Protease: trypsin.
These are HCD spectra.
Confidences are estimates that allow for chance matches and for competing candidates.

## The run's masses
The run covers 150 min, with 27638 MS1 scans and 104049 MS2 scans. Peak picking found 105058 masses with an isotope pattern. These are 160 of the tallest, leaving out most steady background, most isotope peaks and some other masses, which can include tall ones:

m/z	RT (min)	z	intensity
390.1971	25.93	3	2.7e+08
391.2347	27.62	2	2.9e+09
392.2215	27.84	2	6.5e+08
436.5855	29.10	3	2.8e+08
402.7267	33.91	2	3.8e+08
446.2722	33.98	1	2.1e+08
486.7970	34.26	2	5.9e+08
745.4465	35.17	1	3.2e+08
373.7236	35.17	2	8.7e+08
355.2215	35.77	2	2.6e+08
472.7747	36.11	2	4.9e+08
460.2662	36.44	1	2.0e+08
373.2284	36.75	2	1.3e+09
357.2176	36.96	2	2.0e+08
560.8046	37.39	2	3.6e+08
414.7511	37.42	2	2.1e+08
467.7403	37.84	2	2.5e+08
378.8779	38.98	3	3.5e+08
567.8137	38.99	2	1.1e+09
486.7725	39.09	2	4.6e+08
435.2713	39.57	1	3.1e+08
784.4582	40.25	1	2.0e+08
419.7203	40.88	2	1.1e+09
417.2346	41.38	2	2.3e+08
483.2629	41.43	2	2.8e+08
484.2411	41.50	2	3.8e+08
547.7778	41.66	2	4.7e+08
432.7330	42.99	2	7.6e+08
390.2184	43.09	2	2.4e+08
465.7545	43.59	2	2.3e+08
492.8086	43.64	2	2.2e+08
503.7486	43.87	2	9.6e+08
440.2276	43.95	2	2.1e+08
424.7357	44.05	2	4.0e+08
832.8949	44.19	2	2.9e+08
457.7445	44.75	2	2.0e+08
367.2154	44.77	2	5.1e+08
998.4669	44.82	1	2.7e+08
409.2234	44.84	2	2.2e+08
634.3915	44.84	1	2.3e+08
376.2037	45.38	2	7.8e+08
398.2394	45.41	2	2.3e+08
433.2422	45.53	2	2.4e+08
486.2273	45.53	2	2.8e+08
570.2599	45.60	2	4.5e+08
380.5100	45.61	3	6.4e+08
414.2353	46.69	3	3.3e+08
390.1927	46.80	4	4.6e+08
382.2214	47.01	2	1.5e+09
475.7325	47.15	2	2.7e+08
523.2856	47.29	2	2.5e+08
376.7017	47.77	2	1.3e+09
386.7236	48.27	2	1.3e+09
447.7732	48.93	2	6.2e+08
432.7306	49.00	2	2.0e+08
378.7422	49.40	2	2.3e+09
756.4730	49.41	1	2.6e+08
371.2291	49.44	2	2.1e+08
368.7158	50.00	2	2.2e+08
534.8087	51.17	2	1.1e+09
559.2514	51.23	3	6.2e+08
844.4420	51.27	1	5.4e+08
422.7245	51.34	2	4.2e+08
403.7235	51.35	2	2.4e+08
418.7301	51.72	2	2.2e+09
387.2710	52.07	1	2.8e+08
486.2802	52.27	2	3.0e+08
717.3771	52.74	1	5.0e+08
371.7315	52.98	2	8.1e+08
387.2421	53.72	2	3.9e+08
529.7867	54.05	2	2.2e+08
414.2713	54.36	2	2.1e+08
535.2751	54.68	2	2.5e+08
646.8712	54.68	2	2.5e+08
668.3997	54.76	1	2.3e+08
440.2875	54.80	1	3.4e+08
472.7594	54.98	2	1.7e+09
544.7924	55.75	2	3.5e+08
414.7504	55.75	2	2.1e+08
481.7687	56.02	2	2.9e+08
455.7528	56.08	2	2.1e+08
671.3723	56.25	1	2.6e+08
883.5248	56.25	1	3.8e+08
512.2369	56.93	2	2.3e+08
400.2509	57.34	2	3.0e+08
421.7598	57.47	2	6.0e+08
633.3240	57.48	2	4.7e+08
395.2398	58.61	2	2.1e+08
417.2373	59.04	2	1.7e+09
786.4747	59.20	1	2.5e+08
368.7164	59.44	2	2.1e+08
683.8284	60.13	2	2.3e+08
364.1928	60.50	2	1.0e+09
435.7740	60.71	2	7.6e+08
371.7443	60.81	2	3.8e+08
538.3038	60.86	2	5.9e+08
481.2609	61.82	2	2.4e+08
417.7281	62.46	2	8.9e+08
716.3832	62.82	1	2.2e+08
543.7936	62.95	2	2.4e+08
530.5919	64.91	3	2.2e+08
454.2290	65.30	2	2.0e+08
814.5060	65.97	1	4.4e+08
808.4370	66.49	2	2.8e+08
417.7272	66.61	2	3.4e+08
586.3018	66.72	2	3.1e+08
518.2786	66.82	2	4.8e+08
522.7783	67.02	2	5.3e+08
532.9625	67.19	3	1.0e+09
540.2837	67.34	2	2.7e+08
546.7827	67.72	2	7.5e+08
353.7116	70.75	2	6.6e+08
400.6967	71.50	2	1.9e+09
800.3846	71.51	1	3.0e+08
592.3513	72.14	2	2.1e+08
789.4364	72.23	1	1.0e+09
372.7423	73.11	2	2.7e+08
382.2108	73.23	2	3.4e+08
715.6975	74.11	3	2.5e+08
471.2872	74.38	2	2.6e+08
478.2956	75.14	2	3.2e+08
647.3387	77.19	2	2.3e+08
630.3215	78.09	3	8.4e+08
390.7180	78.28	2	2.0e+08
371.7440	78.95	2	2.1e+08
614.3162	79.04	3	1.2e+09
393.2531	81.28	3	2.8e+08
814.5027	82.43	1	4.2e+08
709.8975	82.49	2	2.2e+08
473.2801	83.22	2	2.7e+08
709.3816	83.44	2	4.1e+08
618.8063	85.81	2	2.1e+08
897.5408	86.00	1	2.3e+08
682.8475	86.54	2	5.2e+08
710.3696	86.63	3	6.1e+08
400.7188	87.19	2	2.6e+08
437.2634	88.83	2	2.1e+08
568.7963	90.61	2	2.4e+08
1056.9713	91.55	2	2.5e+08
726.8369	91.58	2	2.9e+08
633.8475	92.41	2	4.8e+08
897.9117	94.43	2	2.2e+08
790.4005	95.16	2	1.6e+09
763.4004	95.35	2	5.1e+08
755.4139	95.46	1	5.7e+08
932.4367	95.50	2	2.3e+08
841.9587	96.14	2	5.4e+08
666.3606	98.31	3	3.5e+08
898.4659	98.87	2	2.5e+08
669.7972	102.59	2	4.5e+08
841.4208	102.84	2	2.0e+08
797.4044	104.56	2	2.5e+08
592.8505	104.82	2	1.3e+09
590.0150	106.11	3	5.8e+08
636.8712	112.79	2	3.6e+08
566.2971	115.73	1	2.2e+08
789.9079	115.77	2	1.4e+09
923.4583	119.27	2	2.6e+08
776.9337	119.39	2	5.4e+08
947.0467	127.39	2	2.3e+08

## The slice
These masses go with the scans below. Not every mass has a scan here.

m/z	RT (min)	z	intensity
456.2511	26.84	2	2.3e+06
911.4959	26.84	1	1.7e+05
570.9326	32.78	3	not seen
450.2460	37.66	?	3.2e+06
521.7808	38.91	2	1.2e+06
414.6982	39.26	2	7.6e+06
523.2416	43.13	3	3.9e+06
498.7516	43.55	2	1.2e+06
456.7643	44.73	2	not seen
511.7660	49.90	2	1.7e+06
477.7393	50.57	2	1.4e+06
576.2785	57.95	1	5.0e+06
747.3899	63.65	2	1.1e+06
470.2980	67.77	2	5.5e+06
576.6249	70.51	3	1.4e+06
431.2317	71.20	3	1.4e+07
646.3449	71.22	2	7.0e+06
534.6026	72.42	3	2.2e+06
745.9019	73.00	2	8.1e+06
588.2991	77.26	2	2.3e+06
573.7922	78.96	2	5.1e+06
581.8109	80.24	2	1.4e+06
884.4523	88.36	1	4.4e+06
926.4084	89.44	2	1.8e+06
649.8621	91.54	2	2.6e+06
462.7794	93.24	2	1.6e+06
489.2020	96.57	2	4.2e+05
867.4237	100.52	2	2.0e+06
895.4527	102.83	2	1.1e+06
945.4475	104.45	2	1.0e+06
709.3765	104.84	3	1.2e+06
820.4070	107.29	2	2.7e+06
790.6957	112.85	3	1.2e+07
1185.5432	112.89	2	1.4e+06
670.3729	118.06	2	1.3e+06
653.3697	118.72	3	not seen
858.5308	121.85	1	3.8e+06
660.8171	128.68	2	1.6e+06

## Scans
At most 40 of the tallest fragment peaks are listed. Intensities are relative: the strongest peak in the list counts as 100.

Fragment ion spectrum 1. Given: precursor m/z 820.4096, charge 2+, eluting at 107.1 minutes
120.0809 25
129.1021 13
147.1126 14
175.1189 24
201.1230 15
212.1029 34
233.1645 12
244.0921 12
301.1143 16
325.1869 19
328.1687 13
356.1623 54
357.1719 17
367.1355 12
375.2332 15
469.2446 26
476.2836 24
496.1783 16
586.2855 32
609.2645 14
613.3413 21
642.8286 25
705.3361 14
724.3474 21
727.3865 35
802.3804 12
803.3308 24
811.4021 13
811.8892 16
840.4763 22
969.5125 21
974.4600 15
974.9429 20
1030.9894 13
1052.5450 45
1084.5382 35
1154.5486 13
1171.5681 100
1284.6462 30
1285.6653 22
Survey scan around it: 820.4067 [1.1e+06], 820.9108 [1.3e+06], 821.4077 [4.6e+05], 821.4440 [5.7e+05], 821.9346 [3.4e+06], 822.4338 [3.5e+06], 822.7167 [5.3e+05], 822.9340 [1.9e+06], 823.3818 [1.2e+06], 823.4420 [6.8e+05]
Top candidate: C[Pyro-carbamidomethyl]LVISDELNHTSIR
How sure: 0.70
Ions assigned:
* 175.1189 = y1
* 201.1230 = int(IS)
* 328.1687 = a3
* 356.1623 = b3
* 375.2332 = y3
* 469.2446 = b4
* 476.2836 = y4
* 586.2855 = y10 2+
* 613.3413 = y5
* 642.8286 = y11 2+
* 724.3474 = b13-H2O 2+
* 727.3865 = y6
* 811.4021 = precursor-H2O 2+
* 811.8892 = precursor-NH3 2+
* 840.4763 = y7
* 969.5125 = y8
* 1084.5382 = y9
* 1154.5486 = y10-NH3
* 1171.5681 = y10
* 1284.6462 = y11

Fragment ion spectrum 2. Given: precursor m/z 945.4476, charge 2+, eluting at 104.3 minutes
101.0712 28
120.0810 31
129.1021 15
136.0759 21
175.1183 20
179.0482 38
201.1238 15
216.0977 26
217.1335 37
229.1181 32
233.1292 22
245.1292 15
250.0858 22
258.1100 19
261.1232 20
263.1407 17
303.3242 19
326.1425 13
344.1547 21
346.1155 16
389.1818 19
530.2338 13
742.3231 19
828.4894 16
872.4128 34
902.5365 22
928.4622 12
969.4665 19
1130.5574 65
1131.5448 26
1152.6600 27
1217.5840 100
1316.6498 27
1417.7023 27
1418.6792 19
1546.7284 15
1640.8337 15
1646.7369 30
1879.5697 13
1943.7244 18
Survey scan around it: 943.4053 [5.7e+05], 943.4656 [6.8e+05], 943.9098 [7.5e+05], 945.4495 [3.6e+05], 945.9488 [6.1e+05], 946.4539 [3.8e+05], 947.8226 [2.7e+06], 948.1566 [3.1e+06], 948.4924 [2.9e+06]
Top candidate: SQQETVSPDEILQEMR
How sure: 0.90
Ions assigned:
* 101.0712 = Q immonium
* 175.1183 = y1
* 216.0977 = b2
* 326.1425 = b3-H2O
* 344.1547 = b3
* 742.3231 = b7-H2O
* 1130.5574 = y9
* 1217.5840 = y10
* 1316.6498 = y11
* 1417.7023 = y12
* 1546.7284 = y13

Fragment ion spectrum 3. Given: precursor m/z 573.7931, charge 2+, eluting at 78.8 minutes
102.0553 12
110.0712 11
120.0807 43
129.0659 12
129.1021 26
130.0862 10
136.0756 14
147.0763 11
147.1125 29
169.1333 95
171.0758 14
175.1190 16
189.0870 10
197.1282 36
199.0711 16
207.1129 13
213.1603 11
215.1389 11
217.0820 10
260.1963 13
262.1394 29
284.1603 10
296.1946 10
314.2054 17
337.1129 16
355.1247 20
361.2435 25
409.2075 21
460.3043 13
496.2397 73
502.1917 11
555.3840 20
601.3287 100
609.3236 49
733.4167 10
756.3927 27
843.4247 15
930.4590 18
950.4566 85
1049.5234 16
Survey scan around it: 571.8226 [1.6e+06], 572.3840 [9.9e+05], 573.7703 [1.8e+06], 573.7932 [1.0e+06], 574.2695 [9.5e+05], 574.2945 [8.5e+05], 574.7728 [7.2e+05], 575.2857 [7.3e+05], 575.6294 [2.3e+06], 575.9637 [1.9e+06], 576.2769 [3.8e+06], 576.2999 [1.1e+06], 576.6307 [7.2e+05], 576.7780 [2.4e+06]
Top candidate: PVSFDPESIR
How sure: 0.99
Ions assigned:
* 102.0553 = E immonium
* 120.0807 = F immonium
* 169.1333 = a2
* 175.1190 = y1
* 189.0870 = int(ES-CO)
* 197.1282 = b2
* 199.0711 = int(ES-H2O)
* 217.0820 = int(ES)
* 284.1603 = b3
* 601.3287 = y5
* 950.4566 = y8
* 1049.5234 = y9

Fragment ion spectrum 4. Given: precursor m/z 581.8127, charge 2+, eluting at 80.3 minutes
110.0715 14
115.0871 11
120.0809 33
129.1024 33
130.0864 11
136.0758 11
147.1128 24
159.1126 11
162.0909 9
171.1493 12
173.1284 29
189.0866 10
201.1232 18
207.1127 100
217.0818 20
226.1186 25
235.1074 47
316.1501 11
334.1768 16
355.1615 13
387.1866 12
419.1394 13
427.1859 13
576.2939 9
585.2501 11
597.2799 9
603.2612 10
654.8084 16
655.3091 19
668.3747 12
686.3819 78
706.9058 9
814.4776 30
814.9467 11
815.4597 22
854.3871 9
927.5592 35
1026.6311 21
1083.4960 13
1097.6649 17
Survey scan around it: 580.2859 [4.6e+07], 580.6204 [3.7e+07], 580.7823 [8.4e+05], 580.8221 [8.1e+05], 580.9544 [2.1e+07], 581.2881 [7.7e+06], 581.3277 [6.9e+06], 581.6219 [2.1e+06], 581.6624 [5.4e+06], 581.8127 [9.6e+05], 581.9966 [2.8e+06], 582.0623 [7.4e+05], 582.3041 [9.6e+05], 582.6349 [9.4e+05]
Top candidate: no peptide assigned

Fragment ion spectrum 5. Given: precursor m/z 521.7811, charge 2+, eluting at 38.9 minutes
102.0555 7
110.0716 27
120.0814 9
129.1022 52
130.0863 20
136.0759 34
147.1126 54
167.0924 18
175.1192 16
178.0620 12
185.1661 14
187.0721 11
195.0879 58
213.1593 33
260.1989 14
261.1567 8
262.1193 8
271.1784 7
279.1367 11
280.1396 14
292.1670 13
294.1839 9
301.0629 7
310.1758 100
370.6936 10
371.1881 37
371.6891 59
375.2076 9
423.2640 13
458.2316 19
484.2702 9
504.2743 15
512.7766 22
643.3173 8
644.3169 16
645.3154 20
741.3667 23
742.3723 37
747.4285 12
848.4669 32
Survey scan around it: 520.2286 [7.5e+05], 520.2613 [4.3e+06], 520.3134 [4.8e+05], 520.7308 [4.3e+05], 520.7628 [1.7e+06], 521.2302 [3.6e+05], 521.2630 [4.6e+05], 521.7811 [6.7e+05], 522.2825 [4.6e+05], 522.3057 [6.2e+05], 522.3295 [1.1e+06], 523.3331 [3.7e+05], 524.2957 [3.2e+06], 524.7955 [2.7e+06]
Top candidate: GHTDAITSLK
How sure: 0.90
Ions assigned:
* 110.0716 = H immonium
* 129.1022 = y1-H2O
* 130.0863 = y1-NH3
* 147.1126 = y1
* 167.0924 = a2
* 195.0879 = b2
* 260.1989 = y2
* 484.2702 = y9-H2O 2+
* 512.7766 = precursor-H2O 2+
* 747.4285 = y7
* 848.4669 = y8

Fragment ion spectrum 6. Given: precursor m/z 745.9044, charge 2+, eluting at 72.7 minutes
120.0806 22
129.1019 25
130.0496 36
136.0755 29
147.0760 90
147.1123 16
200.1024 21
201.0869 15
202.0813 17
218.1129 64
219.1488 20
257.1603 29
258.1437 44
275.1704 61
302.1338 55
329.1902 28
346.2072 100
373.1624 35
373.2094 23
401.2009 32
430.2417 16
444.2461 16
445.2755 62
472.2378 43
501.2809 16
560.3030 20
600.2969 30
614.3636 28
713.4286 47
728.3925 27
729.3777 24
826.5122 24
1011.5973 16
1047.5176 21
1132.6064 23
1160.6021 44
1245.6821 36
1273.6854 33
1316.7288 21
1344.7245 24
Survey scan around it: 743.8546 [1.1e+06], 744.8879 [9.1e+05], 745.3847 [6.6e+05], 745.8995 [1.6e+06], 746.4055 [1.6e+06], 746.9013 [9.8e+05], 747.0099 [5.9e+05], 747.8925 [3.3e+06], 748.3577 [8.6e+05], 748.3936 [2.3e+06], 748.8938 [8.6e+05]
Top candidate: VFSGNRPTTSILAQ
How sure: 0.80
Ions assigned:
* 120.0806 = F immonium
* 130.0496 = y1-NH3
* 147.0760 = y1
* 200.1024 = y2-H2O
* 201.0869 = y2-NH3
* 218.1129 = y2
* 219.1488 = a2
* 472.2378 = b9-NH3 2+
* 1047.5176 = b10
* 1132.6064 = a11
* 1160.6021 = b11
* 1273.6854 = b12
* 1316.7288 = a13
* 1344.7245 = b13

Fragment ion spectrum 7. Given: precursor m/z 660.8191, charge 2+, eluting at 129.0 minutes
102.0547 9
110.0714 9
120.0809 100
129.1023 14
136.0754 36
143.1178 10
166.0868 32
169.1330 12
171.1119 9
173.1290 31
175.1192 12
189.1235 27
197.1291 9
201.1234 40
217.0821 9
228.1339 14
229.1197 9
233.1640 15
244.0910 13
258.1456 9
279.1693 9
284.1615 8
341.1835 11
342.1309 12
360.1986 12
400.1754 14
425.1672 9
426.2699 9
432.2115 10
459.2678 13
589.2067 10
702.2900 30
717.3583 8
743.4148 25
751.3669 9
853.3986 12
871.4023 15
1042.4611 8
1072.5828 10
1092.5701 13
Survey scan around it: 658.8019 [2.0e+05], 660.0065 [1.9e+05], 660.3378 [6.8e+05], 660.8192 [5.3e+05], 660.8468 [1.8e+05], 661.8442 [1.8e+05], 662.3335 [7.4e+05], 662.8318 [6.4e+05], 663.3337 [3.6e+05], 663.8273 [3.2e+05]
Top candidate: NEETDLPVSGLF
How sure: 0.85
Ions assigned:
* 102.0547 = E immonium
* 120.0809 = F immonium
* 166.0868 = y1
* 244.0910 = b2
* 258.1456 = int(SGL)
* 279.1693 = y2
* 284.1615 = int(PVS)
* 589.2067 = b5
* 702.2900 = b6
* 1042.4611 = b10

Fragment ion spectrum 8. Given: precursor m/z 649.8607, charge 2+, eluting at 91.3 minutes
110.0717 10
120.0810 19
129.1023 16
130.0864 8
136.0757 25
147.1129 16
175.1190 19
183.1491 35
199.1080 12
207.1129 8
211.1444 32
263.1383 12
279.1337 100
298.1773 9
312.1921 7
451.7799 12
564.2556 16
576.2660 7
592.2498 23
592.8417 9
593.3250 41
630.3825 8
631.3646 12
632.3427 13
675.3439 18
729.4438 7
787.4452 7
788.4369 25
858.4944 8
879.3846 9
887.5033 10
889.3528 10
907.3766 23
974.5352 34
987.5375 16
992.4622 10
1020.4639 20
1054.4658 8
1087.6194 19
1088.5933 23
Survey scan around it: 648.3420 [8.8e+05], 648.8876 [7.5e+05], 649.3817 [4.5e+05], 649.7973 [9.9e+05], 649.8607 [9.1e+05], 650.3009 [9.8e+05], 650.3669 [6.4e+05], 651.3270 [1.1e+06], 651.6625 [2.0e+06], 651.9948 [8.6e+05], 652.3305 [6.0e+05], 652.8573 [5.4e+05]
Top candidate: IPTEEVVAEALK
How sure: 0.99
Ions assigned:
* 129.1023 = y1-H2O
* 130.0864 = y1-NH3
* 147.1129 = y1
* 183.1491 = a2
* 211.1444 = b2
* 312.1921 = b3
* 593.3250 = y11 2+
* 630.3825 = y6
* 858.4944 = y8
* 987.5375 = y9
* 1088.5933 = y10

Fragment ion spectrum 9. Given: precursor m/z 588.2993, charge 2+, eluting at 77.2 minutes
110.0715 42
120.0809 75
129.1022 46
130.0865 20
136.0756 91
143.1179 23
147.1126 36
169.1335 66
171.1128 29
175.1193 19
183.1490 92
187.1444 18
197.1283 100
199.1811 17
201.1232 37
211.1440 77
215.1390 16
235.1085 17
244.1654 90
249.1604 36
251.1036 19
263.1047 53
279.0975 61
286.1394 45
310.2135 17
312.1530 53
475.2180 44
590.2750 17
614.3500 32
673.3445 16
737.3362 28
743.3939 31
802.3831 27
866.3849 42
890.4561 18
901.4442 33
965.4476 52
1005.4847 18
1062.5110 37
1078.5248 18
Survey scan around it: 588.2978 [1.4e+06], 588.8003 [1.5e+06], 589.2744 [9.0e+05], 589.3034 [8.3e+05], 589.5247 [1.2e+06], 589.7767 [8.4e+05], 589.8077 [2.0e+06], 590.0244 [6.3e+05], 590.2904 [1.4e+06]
Top candidate: LGDFEGEALPK
How sure: 0.99
Ions assigned:
* 120.0809 = F immonium
* 129.1022 = y1-H2O
* 130.0865 = y1-NH3
* 143.1179 = a2
* 147.1126 = y1
* 171.1128 = b2
* 244.1654 = y2
* 286.1394 = b3
* 614.3500 = y6
* 743.3939 = y7
* 890.4561 = y8
* 1005.4847 = y9
* 1062.5110 = y10

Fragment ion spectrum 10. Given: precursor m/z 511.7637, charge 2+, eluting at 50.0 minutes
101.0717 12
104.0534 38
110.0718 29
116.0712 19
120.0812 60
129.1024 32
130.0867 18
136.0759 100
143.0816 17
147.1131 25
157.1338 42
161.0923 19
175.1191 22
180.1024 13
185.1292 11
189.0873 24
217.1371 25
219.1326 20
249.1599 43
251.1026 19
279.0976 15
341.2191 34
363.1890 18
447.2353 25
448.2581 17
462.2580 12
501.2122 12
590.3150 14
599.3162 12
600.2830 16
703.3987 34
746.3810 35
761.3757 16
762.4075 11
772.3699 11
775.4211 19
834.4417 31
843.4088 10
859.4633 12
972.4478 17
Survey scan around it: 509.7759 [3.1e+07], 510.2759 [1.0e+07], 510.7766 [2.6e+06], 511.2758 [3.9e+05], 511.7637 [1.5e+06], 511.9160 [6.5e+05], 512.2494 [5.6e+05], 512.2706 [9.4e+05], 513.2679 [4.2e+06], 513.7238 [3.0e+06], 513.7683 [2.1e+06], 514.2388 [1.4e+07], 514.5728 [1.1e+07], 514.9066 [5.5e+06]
Top candidate: STMLQVSEK
How sure: 0.99
Ions assigned:
* 101.0717 = Q immonium
* 104.0534 = M immonium
* 129.1024 = y1-H2O
* 130.0867 = y1-NH3
* 147.1131 = y1
* 161.0923 = a2
* 189.0873 = b2
* 341.2191 = int(LQV)
* 363.1890 = y3
* 462.2580 = y4
* 590.3150 = y5
* 703.3987 = y6
* 834.4417 = y7

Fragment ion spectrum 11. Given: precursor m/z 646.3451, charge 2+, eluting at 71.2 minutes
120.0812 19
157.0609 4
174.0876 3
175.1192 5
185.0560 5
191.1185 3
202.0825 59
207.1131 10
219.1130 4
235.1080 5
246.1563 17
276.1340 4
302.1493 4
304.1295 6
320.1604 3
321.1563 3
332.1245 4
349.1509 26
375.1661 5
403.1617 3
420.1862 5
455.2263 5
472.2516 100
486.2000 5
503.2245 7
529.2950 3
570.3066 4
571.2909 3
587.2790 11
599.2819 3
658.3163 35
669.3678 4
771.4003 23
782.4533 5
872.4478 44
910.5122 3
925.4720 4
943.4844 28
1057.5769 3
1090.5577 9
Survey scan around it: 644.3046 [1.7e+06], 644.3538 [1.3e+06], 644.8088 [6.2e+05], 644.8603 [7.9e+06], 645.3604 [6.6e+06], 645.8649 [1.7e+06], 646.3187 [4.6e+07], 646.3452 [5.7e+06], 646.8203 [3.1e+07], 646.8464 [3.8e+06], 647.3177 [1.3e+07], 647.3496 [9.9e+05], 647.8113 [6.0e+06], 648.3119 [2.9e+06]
Top candidate: SFFQLVHQGTK
How sure: 0.75
Ions assigned:
* 120.0812 = F immonium
* 207.1131 = a2
* 235.1080 = b2
* 529.2950 = y9 2+
* 570.3066 = y5
* 669.3678 = y6
* 782.4533 = y7
* 910.5122 = y8
* 1057.5769 = y9

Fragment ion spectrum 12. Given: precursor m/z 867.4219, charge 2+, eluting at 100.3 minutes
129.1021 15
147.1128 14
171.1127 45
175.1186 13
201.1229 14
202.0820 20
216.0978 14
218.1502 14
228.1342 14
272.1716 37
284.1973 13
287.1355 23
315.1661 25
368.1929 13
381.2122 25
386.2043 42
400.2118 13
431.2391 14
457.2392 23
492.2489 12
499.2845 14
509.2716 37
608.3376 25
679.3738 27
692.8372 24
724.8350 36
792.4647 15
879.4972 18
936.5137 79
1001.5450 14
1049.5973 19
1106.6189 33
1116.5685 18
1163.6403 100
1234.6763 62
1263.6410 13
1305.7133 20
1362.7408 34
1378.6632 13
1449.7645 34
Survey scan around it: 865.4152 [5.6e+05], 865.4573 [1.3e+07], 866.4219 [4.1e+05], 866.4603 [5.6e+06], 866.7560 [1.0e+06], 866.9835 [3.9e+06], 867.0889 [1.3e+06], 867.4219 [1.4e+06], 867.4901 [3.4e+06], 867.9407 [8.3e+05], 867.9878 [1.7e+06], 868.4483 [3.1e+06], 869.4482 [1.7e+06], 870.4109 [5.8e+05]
Top candidate: LGGQDFDTNLLEHFK
How sure: 0.90
Ions assigned:
* 129.1021 = y1-H2O
* 147.1128 = y1
* 171.1127 = b2
* 228.1342 = b3
* 431.2391 = y3
* 1001.5450 = y8
* 1116.5685 = y9
* 1263.6410 = y10
* 1378.6632 = y11

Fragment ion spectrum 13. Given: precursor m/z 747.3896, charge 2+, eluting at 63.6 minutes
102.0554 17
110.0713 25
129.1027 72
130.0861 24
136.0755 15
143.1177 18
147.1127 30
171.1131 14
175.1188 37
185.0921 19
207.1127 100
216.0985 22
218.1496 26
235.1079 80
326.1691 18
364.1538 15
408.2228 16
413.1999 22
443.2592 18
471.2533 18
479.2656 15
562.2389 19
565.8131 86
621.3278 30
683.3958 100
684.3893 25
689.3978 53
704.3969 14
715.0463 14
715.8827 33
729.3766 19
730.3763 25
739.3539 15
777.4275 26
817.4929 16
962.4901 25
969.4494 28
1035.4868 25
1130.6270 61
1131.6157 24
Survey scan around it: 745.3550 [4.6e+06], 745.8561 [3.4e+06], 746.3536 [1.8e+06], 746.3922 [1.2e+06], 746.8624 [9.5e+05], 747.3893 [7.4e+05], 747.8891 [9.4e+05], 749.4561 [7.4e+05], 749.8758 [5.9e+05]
Top candidate: SFEPSEKPIFNAK
How sure: 0.99
Ions assigned:
* 102.0554 = E immonium
* 129.1027 = y1-H2O
* 130.0861 = y1-NH3
* 147.1127 = y1
* 185.0921 = int(PS)
* 207.1127 = a2
* 218.1496 = y2
* 235.1079 = b2
* 364.1538 = b3
* 479.2656 = y4
* 565.8131 = y10 2+
* 621.3278 = y11-H2O 2+
* 689.3978 = y6
* 817.4929 = y7
* 1130.6270 = y10

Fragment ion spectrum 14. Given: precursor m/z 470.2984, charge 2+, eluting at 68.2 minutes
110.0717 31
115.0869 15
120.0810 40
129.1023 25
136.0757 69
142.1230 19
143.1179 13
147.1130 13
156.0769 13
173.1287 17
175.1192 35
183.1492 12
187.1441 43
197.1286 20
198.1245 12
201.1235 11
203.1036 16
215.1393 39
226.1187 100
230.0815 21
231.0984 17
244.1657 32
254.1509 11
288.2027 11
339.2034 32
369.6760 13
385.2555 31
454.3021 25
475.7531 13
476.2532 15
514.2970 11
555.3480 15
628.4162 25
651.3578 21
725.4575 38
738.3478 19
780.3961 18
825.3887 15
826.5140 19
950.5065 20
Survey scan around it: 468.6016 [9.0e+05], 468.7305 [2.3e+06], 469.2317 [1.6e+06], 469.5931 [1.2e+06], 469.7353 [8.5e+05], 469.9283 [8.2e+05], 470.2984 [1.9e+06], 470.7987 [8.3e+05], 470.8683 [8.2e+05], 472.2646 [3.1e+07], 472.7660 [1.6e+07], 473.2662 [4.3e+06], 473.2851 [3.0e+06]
Top candidate: LTGITPLPK
How sure: 0.99
Ions assigned:
* 129.1023 = y1-H2O
* 147.1130 = y1
* 187.1441 = a2
* 197.1286 = b2-H2O
* 215.1393 = b2
* 244.1657 = y2
* 254.1509 = b3-H2O
* 454.3021 = y4
* 555.3480 = y5
* 725.4575 = y7
Further peaks fit a co-eluting peptide: ITELGLEHEPLR, charge 3, m/z 469.59; its peaks: y1 175.1192, y2 288.2027, y3 385.2555, y4 514.2970, y5 651.3578, y6 780.3961, y8 950.5065

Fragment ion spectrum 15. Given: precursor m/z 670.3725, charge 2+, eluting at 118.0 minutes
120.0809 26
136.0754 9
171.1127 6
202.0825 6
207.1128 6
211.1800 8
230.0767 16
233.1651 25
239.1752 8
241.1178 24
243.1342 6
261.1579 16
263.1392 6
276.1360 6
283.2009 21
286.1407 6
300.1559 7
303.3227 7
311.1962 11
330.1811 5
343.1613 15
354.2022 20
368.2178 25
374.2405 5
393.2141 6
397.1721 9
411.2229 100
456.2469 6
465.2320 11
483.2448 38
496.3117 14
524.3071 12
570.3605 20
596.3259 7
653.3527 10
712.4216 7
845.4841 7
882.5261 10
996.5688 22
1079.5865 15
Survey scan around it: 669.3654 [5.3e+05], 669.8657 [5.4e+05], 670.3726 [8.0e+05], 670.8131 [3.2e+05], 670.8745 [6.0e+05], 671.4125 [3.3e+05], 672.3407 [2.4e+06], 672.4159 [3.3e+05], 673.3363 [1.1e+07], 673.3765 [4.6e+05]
Top candidate: LFSFFQPVLNK
How sure: 0.99
Ions assigned:
* 120.0809 = F immonium
* 233.1651 = a2
* 261.1579 = b2
* 330.1811 = b3-H2O
* 374.2405 = y3
* 570.3605 = y5
* 845.4841 = y7
* 1079.5865 = b9

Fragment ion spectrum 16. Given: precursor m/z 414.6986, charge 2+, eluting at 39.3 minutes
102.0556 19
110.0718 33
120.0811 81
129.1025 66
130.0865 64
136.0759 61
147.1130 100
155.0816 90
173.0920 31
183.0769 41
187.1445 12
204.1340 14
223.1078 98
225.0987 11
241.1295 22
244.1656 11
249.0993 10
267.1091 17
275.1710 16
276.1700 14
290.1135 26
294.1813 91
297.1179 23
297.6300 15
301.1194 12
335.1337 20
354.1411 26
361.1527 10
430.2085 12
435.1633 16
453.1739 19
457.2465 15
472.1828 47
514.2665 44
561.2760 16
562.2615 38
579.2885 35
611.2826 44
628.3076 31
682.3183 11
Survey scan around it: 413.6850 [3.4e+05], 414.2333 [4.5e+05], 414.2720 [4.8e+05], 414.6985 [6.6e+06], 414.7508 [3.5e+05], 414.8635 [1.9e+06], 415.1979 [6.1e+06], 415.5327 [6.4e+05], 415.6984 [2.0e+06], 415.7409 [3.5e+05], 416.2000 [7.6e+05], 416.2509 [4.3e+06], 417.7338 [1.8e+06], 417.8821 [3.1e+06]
Top candidate: EANGYFK
How sure: 0.99
Ions assigned:
* 102.0556 = a1
* 120.0811 = F immonium
* 129.1025 = y1-H2O
* 130.0865 = y1-NH3
* 136.0759 = Y immonium
* 147.1130 = y1
* 173.0920 = a2
* 183.0769 = b2-H2O
* 276.1700 = y2-H2O
* 294.1813 = y2
* 297.1179 = b3-H2O
* 335.1337 = int(NGY)
* 354.1411 = b4-H2O
* 457.2465 = y3
* 514.2665 = y4
* 611.2826 = y5-NH3
* 628.3076 = y5
* 682.3183 = y6-NH3

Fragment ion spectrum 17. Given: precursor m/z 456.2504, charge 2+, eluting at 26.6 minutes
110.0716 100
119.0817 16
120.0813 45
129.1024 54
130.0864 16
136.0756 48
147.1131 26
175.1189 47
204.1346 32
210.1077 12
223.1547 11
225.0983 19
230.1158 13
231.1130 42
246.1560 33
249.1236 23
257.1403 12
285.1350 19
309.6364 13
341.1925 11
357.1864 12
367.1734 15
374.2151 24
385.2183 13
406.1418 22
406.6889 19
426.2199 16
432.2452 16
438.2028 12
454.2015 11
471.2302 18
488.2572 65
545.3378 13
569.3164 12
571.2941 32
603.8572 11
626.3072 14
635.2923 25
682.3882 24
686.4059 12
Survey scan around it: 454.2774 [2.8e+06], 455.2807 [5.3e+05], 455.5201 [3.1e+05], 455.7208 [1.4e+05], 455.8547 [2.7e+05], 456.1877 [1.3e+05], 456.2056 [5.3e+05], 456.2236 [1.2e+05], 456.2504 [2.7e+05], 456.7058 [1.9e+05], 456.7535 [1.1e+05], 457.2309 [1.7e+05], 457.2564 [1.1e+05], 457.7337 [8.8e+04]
Top candidate: TQHILDGK
How sure: 0.99
Ions assigned:
* 110.0716 = H immonium
* 129.1024 = y1-H2O
* 130.0864 = y1-NH3
* 147.1131 = y1
* 204.1346 = y2
* 230.1158 = b2
* 367.1734 = b3
* 432.2452 = y4
* 545.3378 = y5
* 682.3882 = y6

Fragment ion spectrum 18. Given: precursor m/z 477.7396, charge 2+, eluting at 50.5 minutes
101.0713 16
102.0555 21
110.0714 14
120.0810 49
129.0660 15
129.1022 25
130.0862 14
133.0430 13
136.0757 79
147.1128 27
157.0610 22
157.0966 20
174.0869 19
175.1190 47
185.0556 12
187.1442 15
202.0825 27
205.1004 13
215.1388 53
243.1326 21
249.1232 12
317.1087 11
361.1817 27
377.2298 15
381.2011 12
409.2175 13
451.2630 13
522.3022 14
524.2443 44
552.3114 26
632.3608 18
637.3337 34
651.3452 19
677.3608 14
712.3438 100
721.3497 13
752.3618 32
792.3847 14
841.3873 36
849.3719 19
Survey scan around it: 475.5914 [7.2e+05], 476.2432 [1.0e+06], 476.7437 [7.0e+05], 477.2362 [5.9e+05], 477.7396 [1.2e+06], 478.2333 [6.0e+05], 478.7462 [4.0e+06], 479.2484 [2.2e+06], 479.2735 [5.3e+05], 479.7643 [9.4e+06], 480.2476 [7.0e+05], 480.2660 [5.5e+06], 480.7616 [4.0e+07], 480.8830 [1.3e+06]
Top candidate: LEC[Carbamidomethyl]TIYR
How sure: 0.98
Ions assigned:
* 102.0555 = E immonium
* 133.0430 = C(cam) immonium
* 136.0757 = Y immonium
* 175.1190 = y1
* 215.1388 = a2
* 243.1326 = b2
* 451.2630 = y3
* 552.3114 = y4
* 712.3438 = y5
* 841.3873 = y6

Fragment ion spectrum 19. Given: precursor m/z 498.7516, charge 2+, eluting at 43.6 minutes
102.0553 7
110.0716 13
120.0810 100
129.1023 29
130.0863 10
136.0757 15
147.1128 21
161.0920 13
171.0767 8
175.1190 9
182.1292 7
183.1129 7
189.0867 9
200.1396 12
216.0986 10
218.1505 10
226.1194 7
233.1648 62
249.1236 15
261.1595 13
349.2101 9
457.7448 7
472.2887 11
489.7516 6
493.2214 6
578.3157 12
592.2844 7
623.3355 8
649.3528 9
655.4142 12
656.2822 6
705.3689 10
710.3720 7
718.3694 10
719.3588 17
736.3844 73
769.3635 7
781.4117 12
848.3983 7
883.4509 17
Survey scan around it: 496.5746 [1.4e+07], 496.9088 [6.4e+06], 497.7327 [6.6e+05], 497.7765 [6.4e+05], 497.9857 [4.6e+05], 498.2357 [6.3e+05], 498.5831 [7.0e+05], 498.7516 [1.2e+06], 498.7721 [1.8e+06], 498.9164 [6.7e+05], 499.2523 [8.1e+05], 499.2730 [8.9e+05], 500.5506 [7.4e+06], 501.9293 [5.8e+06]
Top candidate: TNASLEAYK
How sure: 0.80
Ions assigned:
* 102.0553 = E immonium
* 129.1023 = y1-H2O
* 130.0863 = y1-NH3
* 136.0757 = Y immonium
* 147.1128 = y1
* 216.0986 = b2
* 489.7516 = precursor-H2O 2+
* 493.2214 = y4-NH3
* 623.3355 = y5
* 710.3720 = y6
* 781.4117 = y7

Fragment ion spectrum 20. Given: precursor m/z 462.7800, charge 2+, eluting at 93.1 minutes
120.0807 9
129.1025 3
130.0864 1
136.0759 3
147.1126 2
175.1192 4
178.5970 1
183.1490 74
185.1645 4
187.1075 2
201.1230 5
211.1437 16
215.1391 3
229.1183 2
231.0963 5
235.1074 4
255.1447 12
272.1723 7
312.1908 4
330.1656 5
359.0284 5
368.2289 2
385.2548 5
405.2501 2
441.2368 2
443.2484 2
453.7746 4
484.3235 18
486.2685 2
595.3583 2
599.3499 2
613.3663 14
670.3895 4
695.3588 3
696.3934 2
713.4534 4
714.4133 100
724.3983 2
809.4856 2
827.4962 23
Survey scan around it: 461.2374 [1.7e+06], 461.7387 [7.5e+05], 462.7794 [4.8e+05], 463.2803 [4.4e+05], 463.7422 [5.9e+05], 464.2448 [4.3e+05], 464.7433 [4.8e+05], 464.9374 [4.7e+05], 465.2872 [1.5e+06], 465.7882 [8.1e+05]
Top candidate: PITEVLPR
How sure: 0.99
Ions assigned:
* 175.1192 = y1
* 183.1490 = a2
* 201.1230 = int(EV-CO)
* 211.1437 = b2
* 215.1391 = int(IT)
* 229.1183 = int(EV)
* 231.0963 = int(TE)
* 255.1447 = y2-NH3
* 272.1723 = y2
* 312.1908 = b3
* 330.1656 = int(TEV)
* 368.2289 = y3-NH3
* 385.2548 = y3
* 405.2501 = y7-H2O 2+
* 441.2368 = b4
* 443.2484 = int(ITEV)
* 453.7746 = precursor-H2O 2+
* 484.3235 = y4
* 595.3583 = y5-H2O
* 613.3663 = y5
* 714.4133 = y6
* 809.4856 = y7-H2O
* 827.4962 = y7

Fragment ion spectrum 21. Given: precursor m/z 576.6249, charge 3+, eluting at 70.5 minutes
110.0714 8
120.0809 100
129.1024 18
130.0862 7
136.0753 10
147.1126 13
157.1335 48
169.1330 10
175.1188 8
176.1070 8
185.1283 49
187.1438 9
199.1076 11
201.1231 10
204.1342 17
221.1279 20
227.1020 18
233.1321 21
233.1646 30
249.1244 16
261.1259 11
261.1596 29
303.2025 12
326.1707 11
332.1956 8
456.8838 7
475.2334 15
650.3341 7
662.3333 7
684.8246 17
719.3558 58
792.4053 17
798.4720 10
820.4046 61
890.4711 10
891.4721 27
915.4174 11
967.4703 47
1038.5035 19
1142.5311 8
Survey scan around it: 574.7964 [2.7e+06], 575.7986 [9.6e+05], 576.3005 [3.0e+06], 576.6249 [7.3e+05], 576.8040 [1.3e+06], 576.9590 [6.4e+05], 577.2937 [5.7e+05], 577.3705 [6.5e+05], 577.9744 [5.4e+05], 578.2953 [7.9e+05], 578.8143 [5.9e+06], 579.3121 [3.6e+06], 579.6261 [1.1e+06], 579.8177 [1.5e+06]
Top candidate: IFVPEVQSSDHINDK
How sure: 0.90
Ions assigned:
* 110.0714 = H immonium
* 120.0809 = F immonium
* 129.1024 = y1-H2O
* 130.0862 = y1-NH3
* 147.1126 = y1
* 233.1646 = a2
* 261.1596 = b2
* 326.1707 = int(VPE)
* 456.8838 = y12 3+
* 684.8246 = y12 2+
* 915.4174 = y8

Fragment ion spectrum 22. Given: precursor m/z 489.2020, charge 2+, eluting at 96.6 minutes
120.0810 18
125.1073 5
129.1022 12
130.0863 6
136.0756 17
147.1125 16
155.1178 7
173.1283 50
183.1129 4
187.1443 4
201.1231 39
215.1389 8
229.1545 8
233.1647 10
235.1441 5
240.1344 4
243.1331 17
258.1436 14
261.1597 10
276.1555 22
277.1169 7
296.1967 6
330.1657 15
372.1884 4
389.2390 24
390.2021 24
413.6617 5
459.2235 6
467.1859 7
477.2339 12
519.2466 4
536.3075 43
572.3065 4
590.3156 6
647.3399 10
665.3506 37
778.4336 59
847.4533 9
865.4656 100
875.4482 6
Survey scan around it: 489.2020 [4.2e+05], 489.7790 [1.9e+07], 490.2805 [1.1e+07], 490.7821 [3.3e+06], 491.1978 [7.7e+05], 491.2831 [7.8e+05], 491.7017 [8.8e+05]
Top candidate: unidentified

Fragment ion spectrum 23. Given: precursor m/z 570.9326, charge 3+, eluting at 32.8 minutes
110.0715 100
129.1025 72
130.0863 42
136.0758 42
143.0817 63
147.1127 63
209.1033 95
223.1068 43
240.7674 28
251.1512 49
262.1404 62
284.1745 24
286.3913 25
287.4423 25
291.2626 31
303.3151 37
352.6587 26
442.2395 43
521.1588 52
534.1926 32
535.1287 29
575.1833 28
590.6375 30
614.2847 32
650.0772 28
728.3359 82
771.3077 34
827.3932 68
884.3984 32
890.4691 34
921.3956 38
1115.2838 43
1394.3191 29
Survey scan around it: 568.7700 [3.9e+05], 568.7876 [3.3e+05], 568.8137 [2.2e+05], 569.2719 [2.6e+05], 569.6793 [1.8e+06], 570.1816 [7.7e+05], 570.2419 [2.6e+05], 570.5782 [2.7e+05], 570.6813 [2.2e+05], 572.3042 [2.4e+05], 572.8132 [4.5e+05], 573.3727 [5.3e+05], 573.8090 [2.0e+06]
Top candidate: AHVSDC[Carbamidomethyl]TIVNGDHGTK
How sure: 0.90
Ions assigned:
* 110.0715 = H immonium
* 129.1025 = y1-H2O
* 130.0863 = y1-NH3
* 147.1127 = y1
* 209.1033 = b2
* 442.2395 = y4
* 614.2847 = y6
* 728.3359 = y7
* 771.3077 = b7
* 827.3932 = y8
* 884.3984 = b8

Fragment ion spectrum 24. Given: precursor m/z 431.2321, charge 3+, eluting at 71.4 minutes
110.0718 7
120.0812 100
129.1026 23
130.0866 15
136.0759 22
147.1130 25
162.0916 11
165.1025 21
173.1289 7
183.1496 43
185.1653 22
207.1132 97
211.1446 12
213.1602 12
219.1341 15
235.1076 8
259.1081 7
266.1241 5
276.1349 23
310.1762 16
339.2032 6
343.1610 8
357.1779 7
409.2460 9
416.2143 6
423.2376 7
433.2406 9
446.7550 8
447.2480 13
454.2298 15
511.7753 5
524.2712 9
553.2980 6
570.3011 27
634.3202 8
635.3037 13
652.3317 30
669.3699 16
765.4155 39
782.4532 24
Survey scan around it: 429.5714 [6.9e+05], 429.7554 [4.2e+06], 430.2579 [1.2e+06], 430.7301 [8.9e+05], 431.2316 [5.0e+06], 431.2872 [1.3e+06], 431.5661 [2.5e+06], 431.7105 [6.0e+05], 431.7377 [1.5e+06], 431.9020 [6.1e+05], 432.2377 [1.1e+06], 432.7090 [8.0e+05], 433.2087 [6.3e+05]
Top candidate: SFFQLVHQGTK
How sure: 0.99
Ions assigned:
* 110.0718 = H immonium
* 120.0812 = F immonium
* 129.1026 = y1-H2O
* 130.0866 = y1-NH3
* 147.1130 = y1
* 185.1653 = int(LV-CO)
* 207.1132 = a2
* 213.1602 = int(LV)
* 235.1076 = b2
* 266.1241 = int(HQ)
* 276.1349 = int(FQ)
* 416.2143 = y4-NH3
* 433.2406 = y4
* 446.7550 = y8-H2O 2+
* 447.2480 = y8-NH3 2+
* 570.3011 = y5
* 669.3699 = y6
* 782.4532 = y7

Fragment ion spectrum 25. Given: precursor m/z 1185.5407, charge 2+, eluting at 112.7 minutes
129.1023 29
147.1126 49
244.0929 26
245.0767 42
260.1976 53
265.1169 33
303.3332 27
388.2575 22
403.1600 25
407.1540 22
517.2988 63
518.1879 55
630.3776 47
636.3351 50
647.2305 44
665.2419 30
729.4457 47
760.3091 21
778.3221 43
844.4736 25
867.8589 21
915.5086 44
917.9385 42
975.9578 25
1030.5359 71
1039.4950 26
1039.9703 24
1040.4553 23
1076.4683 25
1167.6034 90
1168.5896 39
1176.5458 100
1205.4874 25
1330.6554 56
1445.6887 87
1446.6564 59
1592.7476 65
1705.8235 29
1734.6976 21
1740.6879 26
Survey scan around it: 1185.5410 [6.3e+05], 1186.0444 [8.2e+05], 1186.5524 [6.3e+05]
Top candidate: EYGADELFDYHDADVIEQIK
How sure: 0.99
Ions assigned:
* 129.1023 = y1-H2O
* 147.1126 = y1
* 244.0929 = int(GAD)
* 245.0767 = int(DE)
* 260.1976 = y2
* 265.1169 = a2
* 388.2575 = y3
* 403.1600 = b4-H2O
* 407.1540 = int(YGAD)
* 517.2988 = y4
* 518.1879 = b5-H2O
* 630.3776 = y5
* 647.2305 = b6-H2O
* 665.2419 = b6
* 729.4457 = y6
* 760.3091 = b7-H2O
* 778.3221 = b7
* 844.4736 = y7
* 915.5086 = y8
* 917.9385 = y15 2+
* 1030.5359 = y9
* 1039.4950 = y18 2+
* 1167.6034 = y10
* 1176.5458 = precursor-H2O 2+
* 1330.6554 = y11
* 1445.6887 = y12
* 1592.7476 = y13
* 1705.8235 = y14
* 1740.6879 = b15

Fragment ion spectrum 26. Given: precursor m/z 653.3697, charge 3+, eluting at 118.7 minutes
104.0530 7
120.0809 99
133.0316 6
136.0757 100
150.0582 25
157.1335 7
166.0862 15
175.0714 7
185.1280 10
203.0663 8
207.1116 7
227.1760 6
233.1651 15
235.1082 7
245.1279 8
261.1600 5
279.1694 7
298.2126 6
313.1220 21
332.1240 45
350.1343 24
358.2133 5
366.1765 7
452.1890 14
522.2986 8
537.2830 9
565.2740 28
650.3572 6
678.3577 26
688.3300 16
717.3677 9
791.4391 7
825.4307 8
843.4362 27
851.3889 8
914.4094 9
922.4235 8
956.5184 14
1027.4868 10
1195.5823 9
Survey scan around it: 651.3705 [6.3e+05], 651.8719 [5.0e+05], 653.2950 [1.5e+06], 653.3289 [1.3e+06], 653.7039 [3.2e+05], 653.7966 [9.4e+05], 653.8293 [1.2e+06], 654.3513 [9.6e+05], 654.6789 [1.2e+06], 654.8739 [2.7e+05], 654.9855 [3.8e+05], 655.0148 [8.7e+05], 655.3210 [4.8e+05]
Top candidate: no peptide assigned

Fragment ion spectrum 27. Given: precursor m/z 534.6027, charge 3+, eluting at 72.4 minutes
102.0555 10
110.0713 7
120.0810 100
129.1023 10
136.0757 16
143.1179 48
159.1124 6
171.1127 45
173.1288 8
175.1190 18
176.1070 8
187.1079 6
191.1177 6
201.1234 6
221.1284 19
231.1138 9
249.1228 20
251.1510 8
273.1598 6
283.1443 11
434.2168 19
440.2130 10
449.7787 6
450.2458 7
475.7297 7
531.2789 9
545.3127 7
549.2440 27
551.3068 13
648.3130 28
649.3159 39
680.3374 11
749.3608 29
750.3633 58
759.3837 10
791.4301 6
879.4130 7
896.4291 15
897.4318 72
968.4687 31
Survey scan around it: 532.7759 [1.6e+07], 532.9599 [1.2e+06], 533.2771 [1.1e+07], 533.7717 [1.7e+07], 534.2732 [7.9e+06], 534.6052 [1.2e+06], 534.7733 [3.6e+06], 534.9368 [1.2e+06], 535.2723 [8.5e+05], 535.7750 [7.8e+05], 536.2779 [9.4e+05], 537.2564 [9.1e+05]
Top candidate: LHSLLDNEETFQR
How sure: 0.90
Ions assigned:
* 102.0555 = E immonium
* 110.0713 = H immonium
* 120.0810 = F immonium
* 175.1190 = y1
* 251.1510 = b2
* 450.2458 = y3
* 680.3374 = y5

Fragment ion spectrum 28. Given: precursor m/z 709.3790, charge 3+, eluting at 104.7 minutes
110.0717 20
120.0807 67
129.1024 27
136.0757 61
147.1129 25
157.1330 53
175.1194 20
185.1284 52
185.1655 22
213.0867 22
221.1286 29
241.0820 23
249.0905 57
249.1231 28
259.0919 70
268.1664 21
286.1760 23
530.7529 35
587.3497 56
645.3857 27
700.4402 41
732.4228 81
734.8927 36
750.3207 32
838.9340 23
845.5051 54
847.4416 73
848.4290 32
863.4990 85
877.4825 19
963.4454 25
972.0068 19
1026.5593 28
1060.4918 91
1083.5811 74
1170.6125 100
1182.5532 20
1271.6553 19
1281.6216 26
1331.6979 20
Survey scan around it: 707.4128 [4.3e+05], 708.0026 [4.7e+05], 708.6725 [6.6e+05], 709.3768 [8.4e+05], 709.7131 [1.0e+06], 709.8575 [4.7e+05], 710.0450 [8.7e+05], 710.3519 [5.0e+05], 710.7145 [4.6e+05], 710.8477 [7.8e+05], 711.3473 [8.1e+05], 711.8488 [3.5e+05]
Top candidate: LATFPQHGSQDVLSALNSLK
How sure: 0.99
Ions assigned:
* 110.0717 = H immonium
* 120.0807 = F immonium
* 129.1024 = y1-H2O
* 147.1129 = y1
* 157.1330 = a2
* 185.1284 = b2
* 268.1664 = b3-H2O
* 286.1760 = b3
* 645.3857 = y6
* 732.4228 = y7
* 734.8927 = y14 2+
* 838.9340 = y16-NH3 2+
* 845.5051 = y8
* 847.4416 = y16 2+
* 1182.5532 = b11
* 1281.6216 = b12
* 1331.6979 = y13

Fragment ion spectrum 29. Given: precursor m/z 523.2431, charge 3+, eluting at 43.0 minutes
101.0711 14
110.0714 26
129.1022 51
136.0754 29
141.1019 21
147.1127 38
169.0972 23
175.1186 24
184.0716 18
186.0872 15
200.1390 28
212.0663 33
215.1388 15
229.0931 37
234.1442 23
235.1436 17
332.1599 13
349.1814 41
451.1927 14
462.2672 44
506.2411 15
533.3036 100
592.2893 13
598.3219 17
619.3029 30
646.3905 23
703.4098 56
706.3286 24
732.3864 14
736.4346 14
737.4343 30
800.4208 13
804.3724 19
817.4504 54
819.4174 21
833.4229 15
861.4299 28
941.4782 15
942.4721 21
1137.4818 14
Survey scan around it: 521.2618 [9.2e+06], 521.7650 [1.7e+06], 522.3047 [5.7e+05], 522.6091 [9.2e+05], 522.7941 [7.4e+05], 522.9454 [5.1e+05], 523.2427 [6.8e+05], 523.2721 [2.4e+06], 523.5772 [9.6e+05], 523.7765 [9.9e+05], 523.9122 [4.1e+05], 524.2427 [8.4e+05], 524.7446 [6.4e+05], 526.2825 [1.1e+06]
Top candidate: PAYVDDDTVDKDSK
How sure: 0.90
Ions assigned:
* 129.1022 = y1-H2O
* 136.0754 = Y immonium
* 141.1019 = a2
* 147.1127 = y1
* 169.0972 = b2
* 234.1442 = y2
* 332.1599 = b3
* 592.2893 = y5
* 1137.4818 = y10

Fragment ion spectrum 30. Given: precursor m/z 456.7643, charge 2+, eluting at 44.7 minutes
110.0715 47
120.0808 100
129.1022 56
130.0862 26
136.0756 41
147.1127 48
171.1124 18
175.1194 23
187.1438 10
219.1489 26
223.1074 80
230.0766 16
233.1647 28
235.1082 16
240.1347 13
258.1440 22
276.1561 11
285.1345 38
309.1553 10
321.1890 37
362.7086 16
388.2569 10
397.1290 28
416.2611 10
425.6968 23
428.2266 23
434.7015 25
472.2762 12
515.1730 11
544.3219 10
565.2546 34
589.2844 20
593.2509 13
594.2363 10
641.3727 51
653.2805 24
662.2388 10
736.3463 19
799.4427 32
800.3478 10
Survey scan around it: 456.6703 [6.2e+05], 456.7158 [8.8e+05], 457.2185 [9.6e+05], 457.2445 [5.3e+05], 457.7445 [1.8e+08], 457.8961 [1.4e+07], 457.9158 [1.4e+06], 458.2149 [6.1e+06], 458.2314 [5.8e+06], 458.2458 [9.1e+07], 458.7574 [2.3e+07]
Top candidate: IGTPQQLR
How sure: 0.99
Ions assigned:
* 171.1124 = b2
* 175.1194 = y1
* 321.1890 = y5 2+
* 362.7086 = y6-H2O 2+
* 416.2611 = y3
* 544.3219 = y4
* 641.3727 = y5
* 799.4427 = y7

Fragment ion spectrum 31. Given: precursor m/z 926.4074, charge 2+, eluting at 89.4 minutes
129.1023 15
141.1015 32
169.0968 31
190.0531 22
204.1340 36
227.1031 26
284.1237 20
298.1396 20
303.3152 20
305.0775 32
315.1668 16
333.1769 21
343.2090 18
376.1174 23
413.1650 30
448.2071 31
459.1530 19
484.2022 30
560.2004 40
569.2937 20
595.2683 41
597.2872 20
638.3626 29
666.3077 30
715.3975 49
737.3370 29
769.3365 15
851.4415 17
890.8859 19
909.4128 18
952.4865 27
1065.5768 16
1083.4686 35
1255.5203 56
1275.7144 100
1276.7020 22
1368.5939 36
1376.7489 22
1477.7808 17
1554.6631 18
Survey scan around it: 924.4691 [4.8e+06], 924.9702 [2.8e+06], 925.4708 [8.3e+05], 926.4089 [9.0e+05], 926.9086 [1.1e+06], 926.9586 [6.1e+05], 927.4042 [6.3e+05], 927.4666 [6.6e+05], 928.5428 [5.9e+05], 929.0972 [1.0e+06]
Top candidate: APEGELGDSMQAAFDEGK
How sure: 0.99
Ions assigned:
* 129.1023 = y1-H2O
* 141.1015 = a2
* 169.0968 = b2
* 204.1340 = y2
* 227.1031 = int(PE)
* 284.1237 = int(PEG)
* 298.1396 = b3
* 315.1668 = y3-H2O
* 333.1769 = y3
* 413.1650 = int(PEGE)
* 448.2071 = y4
* 484.2022 = b5
* 569.2937 = a6
* 595.2683 = y5
* 597.2872 = b6
* 666.3077 = y6
* 737.3370 = y7
* 769.3365 = b8
* 890.8859 = y17 2+
* 1083.4686 = y10
* 1255.5203 = y12
* 1368.5939 = y13
* 1554.6631 = y15

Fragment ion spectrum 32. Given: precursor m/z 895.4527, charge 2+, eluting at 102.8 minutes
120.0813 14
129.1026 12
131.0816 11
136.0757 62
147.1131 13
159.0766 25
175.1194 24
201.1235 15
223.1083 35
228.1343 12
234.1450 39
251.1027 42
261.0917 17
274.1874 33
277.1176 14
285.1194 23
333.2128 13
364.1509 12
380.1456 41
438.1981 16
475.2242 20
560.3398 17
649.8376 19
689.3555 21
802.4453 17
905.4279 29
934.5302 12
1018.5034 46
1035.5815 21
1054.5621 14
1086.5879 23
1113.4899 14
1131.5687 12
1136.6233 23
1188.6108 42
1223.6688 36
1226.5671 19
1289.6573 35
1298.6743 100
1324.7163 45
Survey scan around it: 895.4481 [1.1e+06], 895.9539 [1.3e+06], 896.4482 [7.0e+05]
Top candidate: SASGYTSTTNFLNLVSK
How sure: 0.99
Ions assigned:
* 120.0813 = F immonium
* 129.1026 = y1-H2O
* 131.0816 = a2
* 136.0757 = Y immonium
* 147.1131 = y1
* 159.0766 = b2
* 234.1450 = y2
* 285.1194 = b4-H2O
* 333.2128 = y3
* 560.3398 = y5
* 934.5302 = y8
* 1035.5815 = y9
* 1136.6233 = y10
* 1223.6688 = y11
* 1324.7163 = y12

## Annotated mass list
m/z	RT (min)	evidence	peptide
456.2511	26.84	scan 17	TQHILDGK
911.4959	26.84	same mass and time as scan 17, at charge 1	TQHILDGK
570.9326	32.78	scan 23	AHVSDC[Carbamidomethyl]TIVNGDHGTK
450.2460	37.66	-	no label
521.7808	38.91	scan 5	GHTDAITSLK
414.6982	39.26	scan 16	EANGYFK
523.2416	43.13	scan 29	PAYVDDDTVDKDSK
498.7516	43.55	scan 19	TNASLEAYK (uncertain)
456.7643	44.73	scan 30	IGTPQQLR
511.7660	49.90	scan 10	STMLQVSEK
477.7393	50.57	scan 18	LEC[Carbamidomethyl]TIYR
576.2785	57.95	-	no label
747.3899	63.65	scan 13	SFEPSEKPIFNAK
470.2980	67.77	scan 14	LTGITPLPK
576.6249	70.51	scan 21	IFVPEVQSSDHINDK
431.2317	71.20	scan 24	SFFQLVHQGTK
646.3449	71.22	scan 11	SFFQLVHQGTK (uncertain)
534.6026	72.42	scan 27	LHSLLDNEETFQR
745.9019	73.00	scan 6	VFSGNRPTTSILAQ (uncertain)
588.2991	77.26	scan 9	LGDFEGEALPK
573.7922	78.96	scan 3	PVSFDPESIR
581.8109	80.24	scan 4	no label
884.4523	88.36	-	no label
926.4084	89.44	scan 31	APEGELGDSMQAAFDEGK
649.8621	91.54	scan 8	IPTEEVVAEALK
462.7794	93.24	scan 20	PITEVLPR
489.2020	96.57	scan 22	no label
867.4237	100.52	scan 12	LGGQDFDTNLLEHFK
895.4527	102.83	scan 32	SASGYTSTTNFLNLVSK
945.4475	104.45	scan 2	SQQETVSPDEILQEMR
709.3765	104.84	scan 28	LATFPQHGSQDVLSALNSLK
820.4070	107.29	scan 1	C[Pyro-carbamidomethyl]LVISDELNHTSIR (uncertain)
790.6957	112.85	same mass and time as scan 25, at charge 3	EYGADELFDYHDADVIEQIK
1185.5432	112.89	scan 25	EYGADELFDYHDADVIEQIK
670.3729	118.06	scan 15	LFSFFQPVLNK
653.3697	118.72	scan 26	no label
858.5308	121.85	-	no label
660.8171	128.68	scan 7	NEETDLPVSGLF